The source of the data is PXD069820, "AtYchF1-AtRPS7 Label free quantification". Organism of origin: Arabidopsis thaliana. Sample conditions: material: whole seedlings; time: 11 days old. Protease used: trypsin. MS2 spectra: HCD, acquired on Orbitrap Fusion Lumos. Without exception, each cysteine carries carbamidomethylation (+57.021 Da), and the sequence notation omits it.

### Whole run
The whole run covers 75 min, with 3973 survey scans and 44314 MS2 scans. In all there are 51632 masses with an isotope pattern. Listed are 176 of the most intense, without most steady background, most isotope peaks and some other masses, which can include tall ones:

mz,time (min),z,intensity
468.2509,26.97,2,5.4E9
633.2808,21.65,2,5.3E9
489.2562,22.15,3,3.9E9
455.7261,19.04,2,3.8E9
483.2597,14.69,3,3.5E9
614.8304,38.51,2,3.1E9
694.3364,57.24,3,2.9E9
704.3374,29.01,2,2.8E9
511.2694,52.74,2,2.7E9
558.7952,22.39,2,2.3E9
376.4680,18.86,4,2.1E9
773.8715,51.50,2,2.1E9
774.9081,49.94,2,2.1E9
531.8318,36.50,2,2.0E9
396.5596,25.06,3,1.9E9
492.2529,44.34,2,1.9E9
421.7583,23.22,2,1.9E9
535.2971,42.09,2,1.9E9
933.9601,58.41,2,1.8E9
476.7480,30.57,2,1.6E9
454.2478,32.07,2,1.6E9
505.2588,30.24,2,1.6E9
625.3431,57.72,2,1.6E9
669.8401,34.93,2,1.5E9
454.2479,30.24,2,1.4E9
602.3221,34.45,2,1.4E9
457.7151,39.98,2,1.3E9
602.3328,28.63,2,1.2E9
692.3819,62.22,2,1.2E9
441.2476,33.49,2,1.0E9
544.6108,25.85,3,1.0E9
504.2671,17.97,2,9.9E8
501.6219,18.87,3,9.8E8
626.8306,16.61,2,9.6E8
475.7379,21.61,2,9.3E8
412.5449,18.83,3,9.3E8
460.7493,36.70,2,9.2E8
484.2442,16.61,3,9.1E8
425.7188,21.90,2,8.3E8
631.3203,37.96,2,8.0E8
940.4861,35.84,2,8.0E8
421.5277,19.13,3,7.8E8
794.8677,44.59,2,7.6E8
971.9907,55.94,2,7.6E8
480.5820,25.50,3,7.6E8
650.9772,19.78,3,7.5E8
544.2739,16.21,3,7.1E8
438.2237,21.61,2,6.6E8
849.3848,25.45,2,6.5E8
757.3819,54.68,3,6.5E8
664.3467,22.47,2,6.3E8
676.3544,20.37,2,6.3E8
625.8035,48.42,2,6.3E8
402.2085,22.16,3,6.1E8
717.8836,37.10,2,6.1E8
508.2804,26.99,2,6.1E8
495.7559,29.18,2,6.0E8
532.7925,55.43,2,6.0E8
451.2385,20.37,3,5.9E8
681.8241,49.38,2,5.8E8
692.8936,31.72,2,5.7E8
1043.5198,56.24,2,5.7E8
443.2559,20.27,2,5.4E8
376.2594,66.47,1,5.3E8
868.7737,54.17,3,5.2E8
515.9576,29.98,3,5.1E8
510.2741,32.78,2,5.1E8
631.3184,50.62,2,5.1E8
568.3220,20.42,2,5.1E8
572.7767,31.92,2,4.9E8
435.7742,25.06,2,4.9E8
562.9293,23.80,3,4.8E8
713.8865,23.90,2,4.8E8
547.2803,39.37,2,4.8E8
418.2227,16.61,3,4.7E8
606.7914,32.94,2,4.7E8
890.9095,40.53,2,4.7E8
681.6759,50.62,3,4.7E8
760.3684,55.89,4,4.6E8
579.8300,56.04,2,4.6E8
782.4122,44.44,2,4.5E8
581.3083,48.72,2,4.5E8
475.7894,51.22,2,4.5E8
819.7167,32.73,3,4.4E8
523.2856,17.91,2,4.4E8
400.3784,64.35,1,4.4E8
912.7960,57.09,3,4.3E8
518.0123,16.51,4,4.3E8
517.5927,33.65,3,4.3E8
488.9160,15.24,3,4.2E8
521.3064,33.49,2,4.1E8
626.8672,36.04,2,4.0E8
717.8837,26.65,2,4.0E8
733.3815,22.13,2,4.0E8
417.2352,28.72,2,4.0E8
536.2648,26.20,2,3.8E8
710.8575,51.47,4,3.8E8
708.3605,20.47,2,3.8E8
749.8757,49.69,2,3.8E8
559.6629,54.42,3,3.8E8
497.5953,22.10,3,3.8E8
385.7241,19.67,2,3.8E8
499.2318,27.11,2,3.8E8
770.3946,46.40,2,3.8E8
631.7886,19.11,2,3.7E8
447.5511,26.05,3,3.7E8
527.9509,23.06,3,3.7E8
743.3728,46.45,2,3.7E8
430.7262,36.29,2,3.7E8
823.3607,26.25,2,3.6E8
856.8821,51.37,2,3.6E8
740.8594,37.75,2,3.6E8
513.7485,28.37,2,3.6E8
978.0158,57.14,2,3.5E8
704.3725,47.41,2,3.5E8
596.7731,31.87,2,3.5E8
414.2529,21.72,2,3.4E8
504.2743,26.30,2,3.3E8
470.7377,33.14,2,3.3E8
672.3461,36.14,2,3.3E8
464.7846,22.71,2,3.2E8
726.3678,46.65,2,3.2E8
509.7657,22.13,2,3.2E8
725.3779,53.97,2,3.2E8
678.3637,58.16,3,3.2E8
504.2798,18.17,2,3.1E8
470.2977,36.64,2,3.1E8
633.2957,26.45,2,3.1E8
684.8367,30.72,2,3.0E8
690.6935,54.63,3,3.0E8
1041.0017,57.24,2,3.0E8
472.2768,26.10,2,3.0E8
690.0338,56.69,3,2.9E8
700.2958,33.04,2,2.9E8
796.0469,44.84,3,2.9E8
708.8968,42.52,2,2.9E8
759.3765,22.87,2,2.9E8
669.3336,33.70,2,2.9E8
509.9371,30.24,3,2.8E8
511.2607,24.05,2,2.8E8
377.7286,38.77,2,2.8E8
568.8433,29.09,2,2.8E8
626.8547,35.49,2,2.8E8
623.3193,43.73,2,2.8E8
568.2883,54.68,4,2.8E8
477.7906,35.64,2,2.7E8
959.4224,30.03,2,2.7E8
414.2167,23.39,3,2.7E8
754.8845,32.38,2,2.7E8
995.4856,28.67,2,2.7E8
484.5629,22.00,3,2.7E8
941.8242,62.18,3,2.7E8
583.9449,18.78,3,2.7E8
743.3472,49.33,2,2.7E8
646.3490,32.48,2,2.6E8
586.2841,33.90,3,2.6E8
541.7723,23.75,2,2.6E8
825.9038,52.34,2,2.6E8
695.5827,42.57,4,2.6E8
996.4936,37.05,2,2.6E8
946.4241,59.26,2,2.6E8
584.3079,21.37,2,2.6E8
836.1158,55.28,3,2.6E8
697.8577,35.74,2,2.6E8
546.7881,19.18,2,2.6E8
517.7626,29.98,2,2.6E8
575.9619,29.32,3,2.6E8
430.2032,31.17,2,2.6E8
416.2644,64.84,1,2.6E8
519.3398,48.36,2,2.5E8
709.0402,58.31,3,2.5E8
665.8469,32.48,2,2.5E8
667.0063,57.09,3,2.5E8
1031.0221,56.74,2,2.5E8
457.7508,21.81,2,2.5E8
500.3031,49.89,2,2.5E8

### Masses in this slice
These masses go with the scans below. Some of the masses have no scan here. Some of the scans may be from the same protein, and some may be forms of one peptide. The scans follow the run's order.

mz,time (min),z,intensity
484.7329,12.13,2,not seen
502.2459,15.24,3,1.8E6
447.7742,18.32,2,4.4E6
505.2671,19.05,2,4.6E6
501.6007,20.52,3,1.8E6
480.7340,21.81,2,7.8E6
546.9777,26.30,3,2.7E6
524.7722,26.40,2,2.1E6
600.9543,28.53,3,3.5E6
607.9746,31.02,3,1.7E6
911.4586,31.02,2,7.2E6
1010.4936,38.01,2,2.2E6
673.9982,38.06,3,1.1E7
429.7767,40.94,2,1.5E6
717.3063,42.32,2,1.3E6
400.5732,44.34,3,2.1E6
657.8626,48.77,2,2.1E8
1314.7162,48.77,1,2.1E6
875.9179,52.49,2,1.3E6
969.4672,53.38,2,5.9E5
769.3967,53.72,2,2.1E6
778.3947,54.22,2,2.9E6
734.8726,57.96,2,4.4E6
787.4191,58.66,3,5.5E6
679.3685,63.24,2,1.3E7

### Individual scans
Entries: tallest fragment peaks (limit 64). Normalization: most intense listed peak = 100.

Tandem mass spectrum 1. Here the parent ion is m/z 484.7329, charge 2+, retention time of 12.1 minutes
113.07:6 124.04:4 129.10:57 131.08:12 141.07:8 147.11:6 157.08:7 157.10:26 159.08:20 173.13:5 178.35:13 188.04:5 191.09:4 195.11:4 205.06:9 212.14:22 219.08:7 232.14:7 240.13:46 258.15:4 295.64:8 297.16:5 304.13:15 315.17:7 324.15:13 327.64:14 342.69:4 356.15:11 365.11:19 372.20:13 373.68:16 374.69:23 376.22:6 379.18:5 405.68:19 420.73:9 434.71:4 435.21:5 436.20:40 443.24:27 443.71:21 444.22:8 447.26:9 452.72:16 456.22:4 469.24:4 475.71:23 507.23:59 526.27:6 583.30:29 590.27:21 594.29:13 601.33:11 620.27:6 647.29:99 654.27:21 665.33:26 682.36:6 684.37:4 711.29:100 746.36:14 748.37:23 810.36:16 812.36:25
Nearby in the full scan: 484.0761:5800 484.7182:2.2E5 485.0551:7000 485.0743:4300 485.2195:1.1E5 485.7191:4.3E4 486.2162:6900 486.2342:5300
Sequence: GVM[Oxidation]AM[Oxidation]ATQK, probability 99%
Protein: Probable ADP-ribosylation factor GTPase-activating protein AGD6 (AGD6, Q9M354)
Explained peaks: 129.10 -> a2, 240.13 -> b3-CH4SO, 665.33 -> y6, 157.10 -> b2, 812.36 -> y7, 748.37 -> y7-CH4SO, 304.13 -> b3, 594.29 -> y5, 601.33 -> y6-CH4SO, 447.26 -> y4, 147.11 -> y1, 376.22 -> y3, 258.15 -> y2-NH3, 456.22 -> y8++
Probably co-isolated: GTVGM[Oxidation]AGM[Oxidation]GR (2+), giving 159.08 -> b2, 232.14 -> y2, 315.17 -> b4, 379.18 -> y3, 436.20 -> y4, 507.23 -> y5, 654.27 -> y6, 711.29 -> y7, 810.36 -> y8

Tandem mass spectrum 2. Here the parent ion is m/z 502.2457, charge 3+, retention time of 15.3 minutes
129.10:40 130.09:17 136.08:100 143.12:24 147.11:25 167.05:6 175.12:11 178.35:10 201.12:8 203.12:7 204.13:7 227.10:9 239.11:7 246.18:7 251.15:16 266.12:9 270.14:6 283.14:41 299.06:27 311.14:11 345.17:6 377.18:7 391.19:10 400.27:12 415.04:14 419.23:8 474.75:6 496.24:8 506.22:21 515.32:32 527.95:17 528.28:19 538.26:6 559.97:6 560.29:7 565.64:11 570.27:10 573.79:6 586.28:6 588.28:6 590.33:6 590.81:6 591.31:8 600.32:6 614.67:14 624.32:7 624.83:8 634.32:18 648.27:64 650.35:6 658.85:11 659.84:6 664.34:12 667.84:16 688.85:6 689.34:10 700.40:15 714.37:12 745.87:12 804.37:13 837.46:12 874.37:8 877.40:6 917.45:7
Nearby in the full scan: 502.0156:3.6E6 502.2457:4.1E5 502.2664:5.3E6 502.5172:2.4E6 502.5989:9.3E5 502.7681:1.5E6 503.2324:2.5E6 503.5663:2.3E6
Sequence: HTYSVIDCEPKR, probability 99%
Protein: Gb|AAD26879.1 (Q9FG63)
Explained peaks: 136.08 -> imm(Y), 804.37 -> y6, 400.27 -> y3, 175.12 -> y1, 570.27 -> b5-H2O, 689.34 -> y5, 496.24 -> parent-H2O+++, 917.45 -> y7, 239.11 -> b2, 345.17 -> y5++, 588.28 -> b5

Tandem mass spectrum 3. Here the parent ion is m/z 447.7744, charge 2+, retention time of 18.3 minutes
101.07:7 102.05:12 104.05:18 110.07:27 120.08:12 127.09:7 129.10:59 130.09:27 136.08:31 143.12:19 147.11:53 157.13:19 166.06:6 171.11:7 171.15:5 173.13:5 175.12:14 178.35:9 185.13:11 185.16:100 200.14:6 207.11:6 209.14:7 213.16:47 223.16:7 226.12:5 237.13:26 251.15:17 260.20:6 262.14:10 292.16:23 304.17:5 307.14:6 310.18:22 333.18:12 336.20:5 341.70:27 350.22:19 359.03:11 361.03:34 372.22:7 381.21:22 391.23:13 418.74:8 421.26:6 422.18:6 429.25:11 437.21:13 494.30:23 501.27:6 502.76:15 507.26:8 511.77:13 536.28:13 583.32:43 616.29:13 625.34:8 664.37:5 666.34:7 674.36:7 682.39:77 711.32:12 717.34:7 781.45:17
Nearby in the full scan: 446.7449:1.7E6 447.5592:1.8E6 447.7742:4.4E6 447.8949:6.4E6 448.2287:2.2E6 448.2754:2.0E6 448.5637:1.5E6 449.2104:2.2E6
Sequence: LVVHLADK, probability 99%
Protein: Proteasome subunit alpha type-1-A (PAF1, P34066) (or a close relative)
Explained peaks: 185.16 -> a2, 682.39 -> y6, 129.10 -> y1-H2O, 147.11 -> y1, 213.16 -> b2, 583.32 -> y5, 341.70 -> y6++, 130.09 -> y1-NH3, 110.07 -> imm(H), 237.13 -> VH internal, 292.16 -> y5++, 350.22 -> VHL internal, 157.13 -> LA-CO internal, 781.45 -> y7, 251.15 -> HL internal, 391.23 -> y7++, 437.21 -> HLAD internal, 333.18 -> y3, 185.13 -> LA internal, 262.14 -> y2, 223.16 -> HL-CO internal, 209.14 -> VH-CO internal, 421.26 -> VHLA internal, 336.20 -> VVH internal, 664.37 -> y6-H2O

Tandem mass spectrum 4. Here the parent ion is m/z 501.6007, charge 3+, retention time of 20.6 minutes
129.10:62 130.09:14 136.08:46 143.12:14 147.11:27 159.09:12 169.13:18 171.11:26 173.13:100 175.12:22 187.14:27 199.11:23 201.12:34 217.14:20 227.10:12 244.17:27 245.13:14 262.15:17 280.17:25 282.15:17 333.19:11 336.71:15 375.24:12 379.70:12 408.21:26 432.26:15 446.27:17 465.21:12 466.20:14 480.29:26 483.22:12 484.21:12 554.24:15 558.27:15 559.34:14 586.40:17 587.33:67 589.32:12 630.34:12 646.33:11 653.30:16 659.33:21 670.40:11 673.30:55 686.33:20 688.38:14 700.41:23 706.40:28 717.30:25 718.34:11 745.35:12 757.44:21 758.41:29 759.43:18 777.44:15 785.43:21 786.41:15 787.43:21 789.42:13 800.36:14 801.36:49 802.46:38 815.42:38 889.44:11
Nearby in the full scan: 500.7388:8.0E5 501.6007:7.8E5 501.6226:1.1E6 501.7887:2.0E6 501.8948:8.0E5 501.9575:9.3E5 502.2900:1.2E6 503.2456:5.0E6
Sequence: IRPGYTPEDEVVK, probability 99%
Protein: Partner of Y14 and mago (PYM, Q9LPZ4)
Explained peaks: 173.13 -> y3++, 587.33 -> b5, 129.10 -> y1-H2O, 136.08 -> imm(Y), 815.42 -> y7, 147.11 -> y1, 408.21 -> y7++, 175.12 -> b3-H2O++, 785.43 -> b7, 757.44 -> a7, 130.09 -> y1-NH3, 559.34 -> a5, 688.38 -> b6, 589.32 -> y5

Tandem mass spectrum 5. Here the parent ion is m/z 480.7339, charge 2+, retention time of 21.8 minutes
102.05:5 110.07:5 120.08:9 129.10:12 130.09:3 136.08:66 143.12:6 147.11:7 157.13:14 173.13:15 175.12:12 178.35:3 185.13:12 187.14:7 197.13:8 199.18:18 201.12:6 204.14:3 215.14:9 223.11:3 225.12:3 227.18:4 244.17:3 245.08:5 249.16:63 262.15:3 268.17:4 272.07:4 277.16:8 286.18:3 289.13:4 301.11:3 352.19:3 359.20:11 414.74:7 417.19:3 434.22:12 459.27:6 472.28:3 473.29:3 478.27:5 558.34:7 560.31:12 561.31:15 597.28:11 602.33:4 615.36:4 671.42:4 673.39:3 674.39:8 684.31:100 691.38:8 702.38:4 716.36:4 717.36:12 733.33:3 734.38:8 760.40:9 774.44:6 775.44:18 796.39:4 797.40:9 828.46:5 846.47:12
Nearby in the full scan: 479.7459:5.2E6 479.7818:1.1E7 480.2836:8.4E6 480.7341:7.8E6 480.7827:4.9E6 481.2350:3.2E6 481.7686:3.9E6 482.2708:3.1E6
Sequence: YISYGAMR, probability 99%
Protein: Protein RALF-like 22 (RALFL22, Q9MA62)
Explained peaks: 684.31 -> y6, 136.08 -> imm(Y), 249.16 -> a2, 173.13 -> IS-CO internal, 175.12 -> y1, 434.22 -> y4, 597.28 -> y5, 797.40 -> y7, 277.16 -> b2, 201.12 -> IS internal, 289.13 -> y2-NH3, 417.19 -> y4-NH3
Probably co-isolated: IATIGENIK (2+), giving 147.11 -> y1, 185.13 -> b2, 286.18 -> b3, 560.31 -> y5, 673.39 -> y6, 774.44 -> y7

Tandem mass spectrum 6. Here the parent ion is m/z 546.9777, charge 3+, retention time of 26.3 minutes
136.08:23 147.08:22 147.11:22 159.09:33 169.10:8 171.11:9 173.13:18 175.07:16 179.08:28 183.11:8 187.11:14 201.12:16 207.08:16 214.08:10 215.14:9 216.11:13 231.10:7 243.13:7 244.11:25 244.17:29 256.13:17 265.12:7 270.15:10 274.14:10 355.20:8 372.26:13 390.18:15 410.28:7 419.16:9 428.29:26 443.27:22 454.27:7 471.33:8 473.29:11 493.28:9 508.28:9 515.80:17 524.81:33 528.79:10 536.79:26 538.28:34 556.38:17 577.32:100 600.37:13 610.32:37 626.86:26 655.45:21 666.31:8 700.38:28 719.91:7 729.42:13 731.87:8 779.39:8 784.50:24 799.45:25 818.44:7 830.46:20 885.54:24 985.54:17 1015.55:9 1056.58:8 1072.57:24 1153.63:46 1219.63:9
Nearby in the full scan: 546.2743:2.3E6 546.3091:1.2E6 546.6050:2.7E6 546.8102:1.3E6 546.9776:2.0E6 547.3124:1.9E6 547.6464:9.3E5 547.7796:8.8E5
Sequence: LSSVVPASVVGENKPR, probability 90%
Protein: Protein ECERIFERUM 2 (CER2, Q39048)
Explained peaks: 577.32 -> y11++, 1153.63 -> y11, 700.38 -> y6, 626.86 -> y12++, 799.45 -> y7, 173.13 -> a2, 256.13 -> PAS internal, 985.54 -> y9, 201.12 -> b2, 270.15 -> b3-H2O, 274.14 -> SSV internal, 528.79 -> y10++, 493.28 -> y9++, 355.20 -> VPAS internal, 183.11 -> b2-H2O, 1056.58 -> y10, 454.27 -> PASVV internal, 719.91 -> y14++

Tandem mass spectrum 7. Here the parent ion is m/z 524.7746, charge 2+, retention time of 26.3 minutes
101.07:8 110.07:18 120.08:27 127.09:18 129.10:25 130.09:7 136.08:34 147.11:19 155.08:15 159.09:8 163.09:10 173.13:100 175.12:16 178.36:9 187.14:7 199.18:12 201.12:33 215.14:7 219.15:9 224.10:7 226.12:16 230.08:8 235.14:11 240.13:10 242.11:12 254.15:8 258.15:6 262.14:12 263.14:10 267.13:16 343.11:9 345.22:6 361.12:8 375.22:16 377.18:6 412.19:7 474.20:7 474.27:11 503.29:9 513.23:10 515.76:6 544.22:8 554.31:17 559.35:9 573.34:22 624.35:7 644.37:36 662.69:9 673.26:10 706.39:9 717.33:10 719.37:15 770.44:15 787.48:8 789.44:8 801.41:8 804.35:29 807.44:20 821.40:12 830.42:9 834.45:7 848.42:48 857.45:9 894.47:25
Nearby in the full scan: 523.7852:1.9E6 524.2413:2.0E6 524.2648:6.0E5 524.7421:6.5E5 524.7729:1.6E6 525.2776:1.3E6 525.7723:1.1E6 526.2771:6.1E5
Sequence: GPSYAVELGR, probability 99%
Protein: Peroxidase 73 (PER73, Q43873)
Explained peaks: 644.37 -> y6, 136.08 -> imm(Y), 894.47 -> y8, 573.34 -> y5, 807.44 -> y7, 127.09 -> a2, 175.12 -> y1, 155.08 -> b2, 242.11 -> b3, 474.27 -> y4, 224.10 -> b3-H2O, 345.22 -> y3

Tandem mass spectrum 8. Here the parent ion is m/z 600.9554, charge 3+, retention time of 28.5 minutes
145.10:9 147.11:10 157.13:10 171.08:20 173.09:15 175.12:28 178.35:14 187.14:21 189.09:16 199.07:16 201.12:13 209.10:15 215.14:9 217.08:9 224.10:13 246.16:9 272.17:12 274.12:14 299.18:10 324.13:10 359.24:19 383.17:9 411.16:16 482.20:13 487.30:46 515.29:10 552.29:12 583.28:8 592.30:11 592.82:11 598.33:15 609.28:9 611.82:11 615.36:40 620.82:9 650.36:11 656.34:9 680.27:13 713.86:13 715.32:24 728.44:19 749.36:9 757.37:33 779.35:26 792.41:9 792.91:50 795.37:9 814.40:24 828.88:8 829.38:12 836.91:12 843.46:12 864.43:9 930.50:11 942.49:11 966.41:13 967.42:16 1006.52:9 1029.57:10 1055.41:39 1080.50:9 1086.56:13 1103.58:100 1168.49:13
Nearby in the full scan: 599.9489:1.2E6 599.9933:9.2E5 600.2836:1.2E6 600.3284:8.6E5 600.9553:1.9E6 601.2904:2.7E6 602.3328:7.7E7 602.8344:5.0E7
Sequence: ESASDAHPYDIQQLAR, probability 99%
Protein: GDSL esterase/lipase At4g18970 (At4g18970, Q93YW8)
Explained peaks: 1103.58 -> y9, 487.30 -> y4, 615.36 -> y5, 1055.41 -> b10-H2O, 757.37 -> y13++, 175.12 -> y1, 359.24 -> y3, 728.44 -> y6, 189.09 -> a2, 199.07 -> b2-H2O, 411.16 -> SDAH internal, 598.33 -> y5-NH3, 209.10 -> AH internal, 1086.56 -> y9-NH3, 713.86 -> y12++, 680.27 -> b7-H2O, 1168.49 -> b11-H2O, 843.46 -> y7, 552.29 -> y9++, 611.82 -> y10-H2O++, 324.13 -> DAH internal, 246.16 -> y2, 620.82 -> y10++, 1006.52 -> y8, 656.34 -> y11++, 217.08 -> b2

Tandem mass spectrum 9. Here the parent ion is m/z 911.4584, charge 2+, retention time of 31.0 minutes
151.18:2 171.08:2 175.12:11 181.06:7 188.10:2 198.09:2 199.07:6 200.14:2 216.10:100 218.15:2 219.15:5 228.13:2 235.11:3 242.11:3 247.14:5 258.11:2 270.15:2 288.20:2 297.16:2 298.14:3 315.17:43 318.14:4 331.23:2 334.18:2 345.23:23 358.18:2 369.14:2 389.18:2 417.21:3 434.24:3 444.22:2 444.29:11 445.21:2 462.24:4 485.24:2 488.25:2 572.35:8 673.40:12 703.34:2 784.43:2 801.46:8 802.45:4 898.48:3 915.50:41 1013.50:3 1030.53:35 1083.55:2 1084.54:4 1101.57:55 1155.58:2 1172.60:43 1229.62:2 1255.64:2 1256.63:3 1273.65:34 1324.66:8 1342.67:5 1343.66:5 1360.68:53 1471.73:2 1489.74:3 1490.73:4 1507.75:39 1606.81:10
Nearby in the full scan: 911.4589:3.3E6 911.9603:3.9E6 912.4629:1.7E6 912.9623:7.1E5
Sequence: SQVFSTAADNQTQVGIR, probability 99%
Protein: Heat shock 70 kDa protein 10, mitochondrial (HSP70-10, Q9LDZ0)
Explained peaks: 216.10 -> b2, 1101.57 -> y10, 1360.68 -> y13, 315.17 -> b3, 1172.60 -> y11, 915.50 -> y8, 1507.75 -> y14, 1030.53 -> y9, 1273.65 -> y12, 345.23 -> y3, 673.40 -> y6, 175.12 -> y1, 444.29 -> y4, 1606.81 -> y15, 801.46 -> y7, 572.35 -> y5, 199.07 -> b2-NH3, 219.15 -> VF-CO internal, 1343.66 -> y13-NH3, 247.14 -> VF internal, 1342.67 -> y13-H2O, 462.24 -> b4, 1490.73 -> y14-NH3, 1084.54 -> y10-NH3, 1489.74 -> y14-H2O, 898.48 -> y8-NH3, 434.24 -> a4, 298.14 -> b3-NH3, 235.11 -> FS internal, 1013.50 -> y9-NH3, 1256.63 -> y12-NH3, 334.18 -> VFS internal, 1155.58 -> y11-NH3, 188.10 -> a2, 297.16 -> b3-H2O, 1255.64 -> y12-H2O, 288.20 -> y2, 444.22 -> b4-H2O, 228.13 -> QV internal, 198.09 -> b2-H2O, 703.34 -> b7-H2O, 445.21 -> b4-NH3, 200.14 -> QV-CO internal, 784.43 -> y7-NH3, 258.11 -> AAD internal, 358.18 -> QTQ internal, 1083.55 -> y10-H2O

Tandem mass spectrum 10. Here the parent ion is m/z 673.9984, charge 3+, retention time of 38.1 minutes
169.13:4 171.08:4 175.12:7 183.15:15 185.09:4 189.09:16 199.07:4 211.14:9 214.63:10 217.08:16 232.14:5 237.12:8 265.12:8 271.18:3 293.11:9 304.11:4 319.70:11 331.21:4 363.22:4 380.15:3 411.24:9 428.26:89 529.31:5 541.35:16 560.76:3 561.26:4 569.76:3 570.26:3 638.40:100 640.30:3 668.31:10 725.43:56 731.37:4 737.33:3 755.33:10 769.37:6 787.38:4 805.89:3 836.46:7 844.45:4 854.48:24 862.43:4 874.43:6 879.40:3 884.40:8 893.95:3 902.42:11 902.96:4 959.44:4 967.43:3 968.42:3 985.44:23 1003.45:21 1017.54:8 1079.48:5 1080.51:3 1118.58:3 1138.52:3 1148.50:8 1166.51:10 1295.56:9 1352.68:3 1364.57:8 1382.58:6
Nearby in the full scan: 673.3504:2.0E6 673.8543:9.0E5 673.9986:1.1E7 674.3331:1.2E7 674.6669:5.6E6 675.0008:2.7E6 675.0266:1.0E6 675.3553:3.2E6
Sequence: SESINHSFTYESPLPVGR, probability 99%
Protein: Proteasome subunit alpha type-1-A (PAF1, P34066) (or a close relative)
Explained peaks: 638.40 -> y6, 428.26 -> y4, 725.43 -> y7, 854.48 -> y8, 985.44 -> b9-H2O, 1003.45 -> b9, 189.09 -> a2, 541.35 -> y5, 217.08 -> b2, 183.15 -> PL-CO internal, 319.70 -> y6++, 214.63 -> y4++, 1166.51 -> b10, 668.31 -> b6, 755.33 -> b7, 211.14 -> PL internal, 293.11 -> YE internal, 411.24 -> y4-NH3, 1295.56 -> b11, 1148.50 -> b10-H2O, 1017.54 -> y9, 265.12 -> TY internal, 237.12 -> TY-CO internal, 1364.57 -> b12-H2O, 884.40 -> b8-H2O, 836.46 -> y8-H2O, 175.12 -> y1, 1382.58 -> b12, 232.14 -> y2, 363.22 -> y7++, 185.09 -> SP internal, 331.21 -> y3, 304.11 -> b3, 199.07 -> b2-H2O, 380.15 -> YES internal, 640.30 -> a6, 1118.58 -> y10, 271.18 -> y5++, 737.33 -> b7-H2O, 1352.68 -> y12, 1138.52 -> a10

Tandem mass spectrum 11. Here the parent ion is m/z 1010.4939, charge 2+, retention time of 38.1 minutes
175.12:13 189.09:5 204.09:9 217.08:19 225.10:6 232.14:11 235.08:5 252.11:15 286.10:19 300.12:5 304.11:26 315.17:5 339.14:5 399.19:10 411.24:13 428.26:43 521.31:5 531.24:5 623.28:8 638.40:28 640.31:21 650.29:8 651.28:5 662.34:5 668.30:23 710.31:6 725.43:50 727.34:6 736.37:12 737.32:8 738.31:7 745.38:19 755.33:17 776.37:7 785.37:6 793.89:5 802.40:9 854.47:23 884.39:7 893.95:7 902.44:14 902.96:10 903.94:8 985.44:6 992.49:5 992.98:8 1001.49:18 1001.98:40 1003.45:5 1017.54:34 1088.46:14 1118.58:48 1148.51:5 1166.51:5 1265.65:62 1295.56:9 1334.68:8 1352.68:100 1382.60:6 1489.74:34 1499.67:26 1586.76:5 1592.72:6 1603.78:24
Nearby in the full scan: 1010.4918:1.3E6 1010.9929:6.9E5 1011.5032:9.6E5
The same neutral mass as scan 10, in a different charge state and at about the same time. Recurring here: scan 10's y2, y4, y6, y7, y8, y9, y10 and y12.
Sequence: SESINHSFTYESPLPVGR, probability 99%
Protein: Proteasome subunit alpha type-1-A (PAF1, P34066) (or a close relative)
Explained peaks: 1352.68 -> y12, 1265.65 -> y11, 725.43 -> y7, 1118.58 -> y10, 428.26 -> y4, 1001.98 -> parent-NH3++, 1017.54 -> y9, 1489.74 -> y13, 638.40 -> y6, 304.11 -> b3, 1603.78 -> y14, 668.30 -> b6, 854.47 -> y8, 640.31 -> a6, 217.08 -> b2, 286.10 -> b3-H2O, 745.38 -> y13++, 1001.49 -> parent-H2O++, 755.33 -> b7, 252.11 -> NH internal, 411.24 -> y4-NH3, 175.12 -> y1, 736.37 -> y13-H2O++, 232.14 -> y2, 399.19 -> b4-H2O, 802.40 -> y14++, 1295.56 -> b11, 1334.68 -> y12-H2O, 737.32 -> b7-H2O, 650.29 -> b6-H2O, 884.39 -> b8-H2O, 738.31 -> b7-NH3, 893.95 -> y16-NH3++, 1592.72 -> b14, 225.10 -> HS internal, 985.44 -> b9-H2O, 1382.60 -> b12, 727.34 -> a7, 1003.45 -> b9, 1166.51 -> b10, 189.09 -> a2, 531.24 -> b5, 1148.51 -> b10-H2O, 1586.76 -> y14-NH3, 339.14 -> NHS internal, 315.17 -> SIN internal, 793.89 -> y14-NH3++

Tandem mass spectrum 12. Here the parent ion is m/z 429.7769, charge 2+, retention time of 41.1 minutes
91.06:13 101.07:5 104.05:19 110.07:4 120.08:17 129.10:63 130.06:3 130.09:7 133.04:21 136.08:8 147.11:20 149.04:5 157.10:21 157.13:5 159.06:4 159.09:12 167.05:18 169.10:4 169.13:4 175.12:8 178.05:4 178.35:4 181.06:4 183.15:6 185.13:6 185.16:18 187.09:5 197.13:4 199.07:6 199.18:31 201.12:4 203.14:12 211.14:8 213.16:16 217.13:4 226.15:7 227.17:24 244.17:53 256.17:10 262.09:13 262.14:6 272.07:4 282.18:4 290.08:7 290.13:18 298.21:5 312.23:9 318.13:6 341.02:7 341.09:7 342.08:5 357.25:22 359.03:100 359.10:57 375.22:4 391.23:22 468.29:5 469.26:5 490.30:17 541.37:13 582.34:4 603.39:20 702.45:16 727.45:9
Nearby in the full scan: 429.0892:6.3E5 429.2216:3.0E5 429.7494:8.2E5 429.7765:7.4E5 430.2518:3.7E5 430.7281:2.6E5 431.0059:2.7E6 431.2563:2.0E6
Sequence: GVVLVFPK, probability 99%
Protein: Protein ECERIFERUM 2 (CER2, Q39048)
Explained peaks: 129.10 -> a2, 244.17 -> y2, 391.23 -> y3, 157.10 -> b2, 147.11 -> y1, 603.39 -> y5, 120.08 -> imm(F), 490.30 -> y4, 702.45 -> y6, 256.17 -> b3, 312.23 -> VVL internal, 130.09 -> y1-NH3, 226.15 -> y2-H2O

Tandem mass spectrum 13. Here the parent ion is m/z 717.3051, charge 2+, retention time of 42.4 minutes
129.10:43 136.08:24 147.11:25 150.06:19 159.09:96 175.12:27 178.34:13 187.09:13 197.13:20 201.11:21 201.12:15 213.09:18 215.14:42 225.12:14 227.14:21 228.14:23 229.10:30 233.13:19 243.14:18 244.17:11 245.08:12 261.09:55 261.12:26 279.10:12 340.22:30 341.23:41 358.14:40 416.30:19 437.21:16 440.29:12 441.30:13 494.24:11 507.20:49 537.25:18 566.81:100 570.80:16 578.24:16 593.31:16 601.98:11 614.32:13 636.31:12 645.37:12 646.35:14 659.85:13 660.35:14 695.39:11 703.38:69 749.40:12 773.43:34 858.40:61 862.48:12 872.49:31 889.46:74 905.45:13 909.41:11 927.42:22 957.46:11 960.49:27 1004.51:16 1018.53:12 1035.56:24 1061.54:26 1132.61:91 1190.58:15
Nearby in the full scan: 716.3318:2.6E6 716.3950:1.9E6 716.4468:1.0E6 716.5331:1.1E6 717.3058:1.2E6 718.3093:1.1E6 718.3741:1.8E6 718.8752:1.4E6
Sequence: GGGVAGDQDVAPMEM, probability 90%
Protein: Proteasome subunit alpha type-1-A (PAF1, P34066)
Explained peaks: 261.09 -> y2-H2O, 507.20 -> y4, 927.42 -> b11, 150.06 -> y1, 578.24 -> y5, 279.10 -> y2, 909.41 -> b11-H2O

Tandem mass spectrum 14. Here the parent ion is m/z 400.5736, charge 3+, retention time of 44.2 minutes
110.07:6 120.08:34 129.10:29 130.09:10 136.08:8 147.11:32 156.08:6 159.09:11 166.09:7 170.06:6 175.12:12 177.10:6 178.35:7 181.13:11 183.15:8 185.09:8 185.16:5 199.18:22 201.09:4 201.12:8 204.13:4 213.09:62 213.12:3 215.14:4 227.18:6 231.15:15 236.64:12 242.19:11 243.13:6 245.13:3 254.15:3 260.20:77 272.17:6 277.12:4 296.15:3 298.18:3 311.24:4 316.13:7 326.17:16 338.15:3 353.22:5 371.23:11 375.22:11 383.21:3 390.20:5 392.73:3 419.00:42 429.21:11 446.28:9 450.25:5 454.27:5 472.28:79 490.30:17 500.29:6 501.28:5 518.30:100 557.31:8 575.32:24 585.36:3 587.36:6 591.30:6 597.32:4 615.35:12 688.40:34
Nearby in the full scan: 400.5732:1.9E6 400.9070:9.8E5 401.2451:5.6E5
Sequence: KIEFPLPDIK, probability 99%
Protein: 26S proteasome regulatory subunit 4 homolog A (RPT2A, Q9SZD4) (or a close relative)
Explained peaks: 518.30 -> b4, 472.28 -> y4, 260.20 -> y2, 213.09 -> PD internal, 120.08 -> imm(F), 147.11 -> y1, 129.10 -> y1-H2O, 490.30 -> a4, 326.17 -> LPD internal, 615.35 -> b5, 236.64 -> y4++, 242.19 -> b2, 375.22 -> y3, 371.23 -> b3, 130.09 -> y1-NH3, 185.09 -> PD-CO internal, 243.13 -> IE internal, 587.36 -> a5, 500.29 -> b4-H2O, 454.27 -> y4-H2O, 353.22 -> b3-H2O, 390.20 -> IEF internal, 215.14 -> IE-CO internal, 277.12 -> EF internal, 585.36 -> y5, 245.13 -> FP internal

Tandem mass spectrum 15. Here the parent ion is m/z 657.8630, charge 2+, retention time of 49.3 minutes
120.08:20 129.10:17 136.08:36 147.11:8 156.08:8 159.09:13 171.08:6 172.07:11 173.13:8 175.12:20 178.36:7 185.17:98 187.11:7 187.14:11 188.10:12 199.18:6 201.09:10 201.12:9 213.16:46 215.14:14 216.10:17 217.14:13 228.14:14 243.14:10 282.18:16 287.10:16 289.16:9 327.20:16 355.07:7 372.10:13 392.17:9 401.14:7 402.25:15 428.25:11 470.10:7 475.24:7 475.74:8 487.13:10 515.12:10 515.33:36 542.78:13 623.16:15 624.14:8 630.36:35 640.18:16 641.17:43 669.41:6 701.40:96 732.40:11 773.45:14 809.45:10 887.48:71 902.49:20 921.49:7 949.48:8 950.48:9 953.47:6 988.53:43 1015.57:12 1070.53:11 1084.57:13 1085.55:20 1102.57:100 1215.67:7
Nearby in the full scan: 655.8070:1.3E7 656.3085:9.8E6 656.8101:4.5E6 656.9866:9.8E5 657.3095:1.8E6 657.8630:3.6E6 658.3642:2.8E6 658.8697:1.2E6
Sequence: VINTWADIINR, probability 99%
Protein: Photosystem II protein D1 (psbA, P83755)
Explained peaks: 1102.57 -> y9, 185.17 -> a2, 701.40 -> y6, 887.48 -> y7, 213.16 -> b2, 988.53 -> y8, 515.33 -> y4, 630.36 -> y5, 1085.55 -> y9-NH3, 175.12 -> y1, 216.10 -> NT internal, 327.20 -> b3, 402.25 -> y3, 228.14 -> IN internal, 542.78 -> y9-H2O++, 159.09 -> imm(W), 1084.57 -> y9-H2O, 188.10 -> NT-CO internal, 428.25 -> b4, 289.16 -> y2

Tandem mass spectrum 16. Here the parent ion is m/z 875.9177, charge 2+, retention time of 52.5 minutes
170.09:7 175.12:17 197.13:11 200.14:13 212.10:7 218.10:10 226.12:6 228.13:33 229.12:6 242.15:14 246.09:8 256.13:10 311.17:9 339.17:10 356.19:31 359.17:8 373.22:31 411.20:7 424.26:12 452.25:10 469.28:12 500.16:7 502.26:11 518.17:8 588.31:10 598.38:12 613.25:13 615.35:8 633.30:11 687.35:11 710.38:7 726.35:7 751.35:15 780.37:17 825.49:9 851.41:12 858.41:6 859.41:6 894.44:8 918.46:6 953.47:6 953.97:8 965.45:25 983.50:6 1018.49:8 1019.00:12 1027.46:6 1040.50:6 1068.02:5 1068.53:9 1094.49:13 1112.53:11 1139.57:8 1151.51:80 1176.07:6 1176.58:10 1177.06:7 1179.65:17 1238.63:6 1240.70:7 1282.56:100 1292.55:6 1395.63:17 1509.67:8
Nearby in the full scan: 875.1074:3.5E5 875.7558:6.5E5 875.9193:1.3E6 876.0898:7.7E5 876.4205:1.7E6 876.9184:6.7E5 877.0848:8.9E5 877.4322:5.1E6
Sequence: GALNIMGENAFMEPTR, probability 99%
Protein: Dirigent protein 13 (DIR13, Q9T017)
Explained peaks: 1282.56 -> y11, 1151.51 -> y10, 228.13 -> LN internal, 373.22 -> y3, 356.19 -> b4, 965.45 -> y8, 1395.63 -> y12, 175.12 -> y1, 780.37 -> y6, 242.15 -> b3, 1094.49 -> y9, 200.14 -> LN-CO internal, 851.41 -> y7, 469.28 -> b5, 633.30 -> y5, 502.26 -> y4, 339.17 -> b4-NH3, 452.25 -> b5-NH3, 1509.67 -> y13, 359.17 -> NIM internal

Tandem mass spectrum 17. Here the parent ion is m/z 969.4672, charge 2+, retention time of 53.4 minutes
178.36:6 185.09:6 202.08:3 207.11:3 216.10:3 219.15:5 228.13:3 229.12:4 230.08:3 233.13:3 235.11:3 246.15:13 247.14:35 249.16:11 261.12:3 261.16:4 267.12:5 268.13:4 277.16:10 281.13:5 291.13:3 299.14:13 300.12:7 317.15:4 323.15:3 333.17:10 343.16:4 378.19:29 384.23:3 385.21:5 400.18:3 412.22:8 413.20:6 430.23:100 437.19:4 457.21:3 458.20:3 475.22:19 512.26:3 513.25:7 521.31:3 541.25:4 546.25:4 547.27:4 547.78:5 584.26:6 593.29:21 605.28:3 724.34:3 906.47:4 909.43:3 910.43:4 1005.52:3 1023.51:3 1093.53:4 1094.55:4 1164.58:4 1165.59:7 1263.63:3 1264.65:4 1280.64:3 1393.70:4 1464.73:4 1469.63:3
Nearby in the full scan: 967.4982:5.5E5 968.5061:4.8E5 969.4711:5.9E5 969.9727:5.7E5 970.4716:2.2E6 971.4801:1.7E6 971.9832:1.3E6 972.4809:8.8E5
Sequence: NAHNFPLDLAAVEAPSTNG, probability 90%
Protein: Photosystem II protein D1 (psbA, P83755)
Explained peaks: 475.22 -> y5, 584.26 -> b5, 437.19 -> b4, 1264.65 -> b12 isotope, 546.25 -> y6, 1164.58 -> b11, 547.27 -> b10++, 910.43 -> b8 isotope, 1093.53 -> b10, 1263.63 -> b12, 457.21 -> y5-H2O, 909.43 -> b8, 291.13 -> y3, 323.15 -> b3

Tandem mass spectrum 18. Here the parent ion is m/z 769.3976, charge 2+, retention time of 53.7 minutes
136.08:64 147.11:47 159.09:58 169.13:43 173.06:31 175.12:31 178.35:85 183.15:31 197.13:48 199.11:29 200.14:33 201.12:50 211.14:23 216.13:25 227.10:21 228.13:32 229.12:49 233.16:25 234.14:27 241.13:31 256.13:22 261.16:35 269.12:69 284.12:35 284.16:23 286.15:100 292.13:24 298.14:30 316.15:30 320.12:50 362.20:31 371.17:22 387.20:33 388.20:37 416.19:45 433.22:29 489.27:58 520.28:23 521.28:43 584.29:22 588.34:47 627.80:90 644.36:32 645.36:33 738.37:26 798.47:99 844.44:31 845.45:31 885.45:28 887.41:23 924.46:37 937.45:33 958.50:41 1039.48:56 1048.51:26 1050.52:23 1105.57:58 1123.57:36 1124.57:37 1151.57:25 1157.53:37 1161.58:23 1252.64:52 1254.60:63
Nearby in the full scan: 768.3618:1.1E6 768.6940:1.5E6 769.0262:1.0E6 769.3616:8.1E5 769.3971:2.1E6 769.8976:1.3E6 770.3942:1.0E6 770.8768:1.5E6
Sequence: IDSVGEYWLLTNK, probability 99%
Protein: Protein ECERIFERUM 2 (CER2, Q39048)
Explained peaks: 136.08 -> imm(Y), 159.09 -> imm(W), 1105.57 -> y9-H2O, 201.12 -> a2, 229.12 -> b2, 147.11 -> y1, 1124.57 -> y9 isotope, 1123.57 -> y9, 261.16 -> y2, 362.20 -> y3, 298.14 -> b3-H2O, 316.15 -> b3

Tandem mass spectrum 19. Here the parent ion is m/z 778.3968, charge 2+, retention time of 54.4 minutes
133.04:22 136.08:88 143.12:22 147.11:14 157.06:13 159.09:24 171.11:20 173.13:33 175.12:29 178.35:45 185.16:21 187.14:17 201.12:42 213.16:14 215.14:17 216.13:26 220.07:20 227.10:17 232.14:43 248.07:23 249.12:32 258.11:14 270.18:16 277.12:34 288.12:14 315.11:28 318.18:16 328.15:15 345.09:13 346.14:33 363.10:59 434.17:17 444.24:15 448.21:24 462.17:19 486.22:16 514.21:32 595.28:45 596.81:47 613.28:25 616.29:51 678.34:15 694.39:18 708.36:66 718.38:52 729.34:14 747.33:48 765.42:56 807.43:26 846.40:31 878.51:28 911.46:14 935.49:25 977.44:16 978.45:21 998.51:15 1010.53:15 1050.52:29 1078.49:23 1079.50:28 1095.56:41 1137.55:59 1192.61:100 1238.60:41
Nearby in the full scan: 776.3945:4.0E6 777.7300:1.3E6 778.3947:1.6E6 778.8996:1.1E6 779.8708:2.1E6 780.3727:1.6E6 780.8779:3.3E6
Sequence: GLFTSDQVLFTDGR, probability 90%
Protein: Peroxidase 73 (PER73, Q43873) (or a close relative)
Explained peaks: 708.36 -> y6, 1137.55 -> y10, 595.28 -> y5, 232.14 -> y2, 1238.60 -> y11, 1050.52 -> y9, 175.12 -> y1, 807.43 -> y7, 935.49 -> y8, 448.21 -> y4, 143.12 -> a2, 171.11 -> b2, 318.18 -> b3

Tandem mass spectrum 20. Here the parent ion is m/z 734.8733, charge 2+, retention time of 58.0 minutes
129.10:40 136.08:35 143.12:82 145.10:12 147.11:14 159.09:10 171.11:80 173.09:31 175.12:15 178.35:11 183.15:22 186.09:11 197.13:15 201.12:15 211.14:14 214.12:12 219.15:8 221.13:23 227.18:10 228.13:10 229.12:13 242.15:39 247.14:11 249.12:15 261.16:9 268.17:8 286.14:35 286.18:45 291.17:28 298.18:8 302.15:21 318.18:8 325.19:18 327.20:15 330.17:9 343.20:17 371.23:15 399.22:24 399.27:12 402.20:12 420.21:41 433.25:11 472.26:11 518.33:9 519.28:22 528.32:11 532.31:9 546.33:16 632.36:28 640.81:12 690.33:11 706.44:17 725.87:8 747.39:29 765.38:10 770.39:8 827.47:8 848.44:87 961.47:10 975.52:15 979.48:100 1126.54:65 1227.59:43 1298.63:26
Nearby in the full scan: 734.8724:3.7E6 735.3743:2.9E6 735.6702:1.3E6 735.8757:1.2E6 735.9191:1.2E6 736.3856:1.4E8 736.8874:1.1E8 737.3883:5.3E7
Sequence: GIATFMTDLVEGSK, probability 99%
Protein: Dirigent protein 13 (DIR13, Q9T017)
Explained peaks: 979.48 -> y9, 848.44 -> y8, 143.12 -> a2, 171.11 -> b2, 1126.54 -> y10, 286.18 -> IAT internal, 1227.59 -> y11, 420.21 -> y4, 129.10 -> y1-H2O, 242.15 -> b3, 286.14 -> VEG internal, 173.09 -> AT internal, 747.39 -> y7, 291.17 -> y3, 632.36 -> y6, 1298.63 -> y12, 399.22 -> LVEG internal, 221.13 -> TF-CO internal, 519.28 -> y5, 325.19 -> b4-H2O, 343.20 -> b4, 201.12 -> DL-CO internal, 249.12 -> TF internal, 147.11 -> y1, 229.12 -> DL internal, 145.10 -> AT-CO internal, 402.20 -> y4-H2O, 640.81 -> y12-H2O++, 433.25 -> IATF internal, 472.26 -> b5-H2O, 961.47 -> y9-H2O, 268.17 -> IAT-H2O internal, 725.87 -> parent-H2O++

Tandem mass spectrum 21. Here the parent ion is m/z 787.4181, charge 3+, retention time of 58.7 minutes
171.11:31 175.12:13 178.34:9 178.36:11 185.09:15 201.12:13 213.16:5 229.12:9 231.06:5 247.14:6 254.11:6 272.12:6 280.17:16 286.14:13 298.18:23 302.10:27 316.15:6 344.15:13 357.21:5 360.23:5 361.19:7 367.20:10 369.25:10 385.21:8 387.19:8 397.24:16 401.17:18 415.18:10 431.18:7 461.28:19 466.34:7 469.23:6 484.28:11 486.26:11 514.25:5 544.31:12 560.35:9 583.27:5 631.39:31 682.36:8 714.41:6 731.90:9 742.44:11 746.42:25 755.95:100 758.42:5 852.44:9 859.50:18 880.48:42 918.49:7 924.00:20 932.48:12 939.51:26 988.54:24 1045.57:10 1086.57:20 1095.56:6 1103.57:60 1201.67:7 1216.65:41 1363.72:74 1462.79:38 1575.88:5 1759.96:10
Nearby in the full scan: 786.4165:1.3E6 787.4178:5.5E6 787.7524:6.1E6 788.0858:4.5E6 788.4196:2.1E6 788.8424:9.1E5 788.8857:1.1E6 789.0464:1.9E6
Sequence: VADDLSPSIVFIDEIDAVGTKR, probability 99%
Protein: 26S proteasome regulatory subunit 4 homolog A (RPT2A, Q9SZD4) (or a close relative)
Explained peaks: 1363.72 -> y12, 1103.57 -> y10, 880.48 -> y16++, 1216.65 -> y11, 1462.79 -> y13, 171.11 -> b2, 631.39 -> y6, 302.10 -> ADD internal, 746.42 -> y7, 988.54 -> y9, 298.18 -> LSP internal, 924.00 -> y17++, 1086.57 -> y20-H2O++, 461.28 -> y4, 859.50 -> y8, 401.17 -> b4, 397.24 -> PSIV internal, 280.17 -> LSP-H2O internal, 185.09 -> SP internal, 344.15 -> DDL internal, 201.12 -> LS internal, 286.14 -> b3, 175.12 -> y1, 486.26 -> a5, 415.18 -> ADDL internal, 1759.96 -> y16, 731.90 -> y13++, 560.35 -> y5, 229.12 -> DL internal, 385.21 -> LSPS internal, 682.36 -> y12++, 316.15 -> DLS internal, 272.12 -> SPS internal, 1095.56 -> y20++, 247.14 -> VF internal, 254.11 -> SPS-H2O internal, 213.16 -> IV internal, 514.25 -> b5, 231.06 -> DD internal, 360.23 -> IVF internal, 583.27 -> b6-H2O, 1575.88 -> y14

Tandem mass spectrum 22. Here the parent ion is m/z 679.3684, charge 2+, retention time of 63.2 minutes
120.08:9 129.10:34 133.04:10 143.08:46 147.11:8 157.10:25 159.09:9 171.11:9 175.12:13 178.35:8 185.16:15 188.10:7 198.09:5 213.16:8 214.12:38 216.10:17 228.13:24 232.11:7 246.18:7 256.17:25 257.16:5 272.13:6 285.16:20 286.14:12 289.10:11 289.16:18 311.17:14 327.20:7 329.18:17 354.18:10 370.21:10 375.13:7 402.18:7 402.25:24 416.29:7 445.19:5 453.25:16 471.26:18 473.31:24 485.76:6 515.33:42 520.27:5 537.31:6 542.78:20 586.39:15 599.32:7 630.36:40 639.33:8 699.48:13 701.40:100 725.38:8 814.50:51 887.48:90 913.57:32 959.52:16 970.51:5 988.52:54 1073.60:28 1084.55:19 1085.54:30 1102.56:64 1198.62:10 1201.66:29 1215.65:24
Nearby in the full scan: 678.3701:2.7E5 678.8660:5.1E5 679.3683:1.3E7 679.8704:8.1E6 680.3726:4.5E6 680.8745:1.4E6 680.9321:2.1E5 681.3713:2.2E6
Against scan 15, this peptide measures about 43.01 Da heavier. Shared peaks include scan 15's y2, y3, y4, y5, y6, y7, y8 and y9. Shifted by that mass: scan 15's b2 to 256.17, b3 to 370.21, b4 to 471.26.
Sequence: [Carbamyl]-VINTWADIINR, probability 90%
Protein: Photosystem II protein D1 (psbA, P83755)
Explained peaks: 701.40 -> y6, 887.48 -> y7, 1102.56 -> y9, 988.52 -> y8, 143.08 -> b1, 515.33 -> y4, 630.36 -> y5, 1085.54 -> y9-NH3, 256.17 -> b2, 228.13 -> IN internal, 402.25 -> y3, 1215.65 -> y10, 542.78 -> y9-H2O++, 1084.55 -> y9-H2O, 289.16 -> y2, 471.26 -> b4, 329.18 -> INT internal, 216.10 -> NT internal, 453.25 -> b4-H2O, 311.17 -> INT-H2O internal, 175.12 -> y1, 1198.62 -> y10-NH3, 370.21 -> b3, 159.09 -> imm(W), 639.33 -> b5-H2O, 188.10 -> NT-CO internal, 599.32 -> y10-H2O++, 272.13 -> y2-NH3, 485.76 -> y8-H2O++, 198.09 -> NT-H2O internal, 970.51 -> y8-H2O

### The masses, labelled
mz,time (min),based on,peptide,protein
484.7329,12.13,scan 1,GVM[Oxidation]AM[Oxidation]ATQK,AGD6
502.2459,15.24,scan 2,HTYSVIDCEPKR,Gb|AAD26879.1 (Q9FG63)
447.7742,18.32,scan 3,LVVHLADK,PAF1 (or a close relative)
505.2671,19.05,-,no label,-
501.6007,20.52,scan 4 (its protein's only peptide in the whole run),IRPGYTPEDEVVK,PYM (rests on one peptide)
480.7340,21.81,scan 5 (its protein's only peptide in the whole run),YISYGAMR,RALFL22 (rests on one peptide)
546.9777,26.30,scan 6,LSSVVPASVVGENKPR,CER2
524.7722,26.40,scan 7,GPSYAVELGR,PER73
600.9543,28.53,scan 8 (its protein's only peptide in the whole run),ESASDAHPYDIQQLAR,At4g18970 (rests on one peptide)
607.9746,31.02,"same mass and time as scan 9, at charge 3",SQVFSTAADNQTQVGIR,HSP70-10
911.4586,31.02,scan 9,SQVFSTAADNQTQVGIR,HSP70-10
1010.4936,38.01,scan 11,SESINHSFTYESPLPVGR,PAF1 (or a close relative)
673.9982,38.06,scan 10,SESINHSFTYESPLPVGR,PAF1 (or a close relative)
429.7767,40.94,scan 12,GVVLVFPK,CER2
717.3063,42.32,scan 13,GGGVAGDQDVAPMEM,PAF1
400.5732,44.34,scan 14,KIEFPLPDIK,RPT2A (or a close relative)
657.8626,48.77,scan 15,VINTWADIINR,psbA
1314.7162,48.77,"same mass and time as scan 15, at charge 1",VINTWADIINR,psbA
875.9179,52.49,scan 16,GALNIMGENAFMEPTR,DIR13
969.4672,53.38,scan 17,NAHNFPLDLAAVEAPSTNG,psbA
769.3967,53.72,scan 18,IDSVGEYWLLTNK,CER2
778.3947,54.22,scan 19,GLFTSDQVLFTDGR,PER73 (or a close relative)
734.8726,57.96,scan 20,GIATFMTDLVEGSK,DIR13
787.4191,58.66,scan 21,VADDLSPSIVFIDEIDAVGTKR,RPT2A (or a close relative)
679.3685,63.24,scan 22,[Carbamyl]-VINTWADIINR,psbA

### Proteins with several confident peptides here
- Scans 3, 10, 11 and 13: 3 peptides of Proteasome subunit alpha type-1-A (PAF1, P34066). These scans cover residues 90-115 and 264-278 of its 278 residues. 2 of the peptides could also come from a close relative.
- Scans 6, 12 and 18: 3 peptides of Protein ECERIFERUM 2 (CER2, Q39048). These scans cover residues 11-26, 217-229 and 386-393 of its 421 residues.
- Scans 7 and 19: 2 peptides of Peroxidase 73 (PER73, Q43873). These scans cover residues 142-151 and 269-282 of its 329 residues. 1 of the peptides could also come from a close relative.
- Scans 14 and 21: 2 peptides of 26S proteasome regulatory subunit 4 homolog A (RPT2A, Q9SZD4). These scans cover residues 276-297 and 353-362 of its 443 residues. Each could also come from a close relative.
- Scans 15, 17 and 22: 2 peptides of Photosystem II protein D1 (psbA, P83755). These scans cover residues 313-323 and 335-353 of its 353 residues.
- Scans 16 and 20: 2 peptides of Dirigent protein 13 (DIR13, Q9T017). These scans cover residues 125-140 and 156-169 of its 184 residues.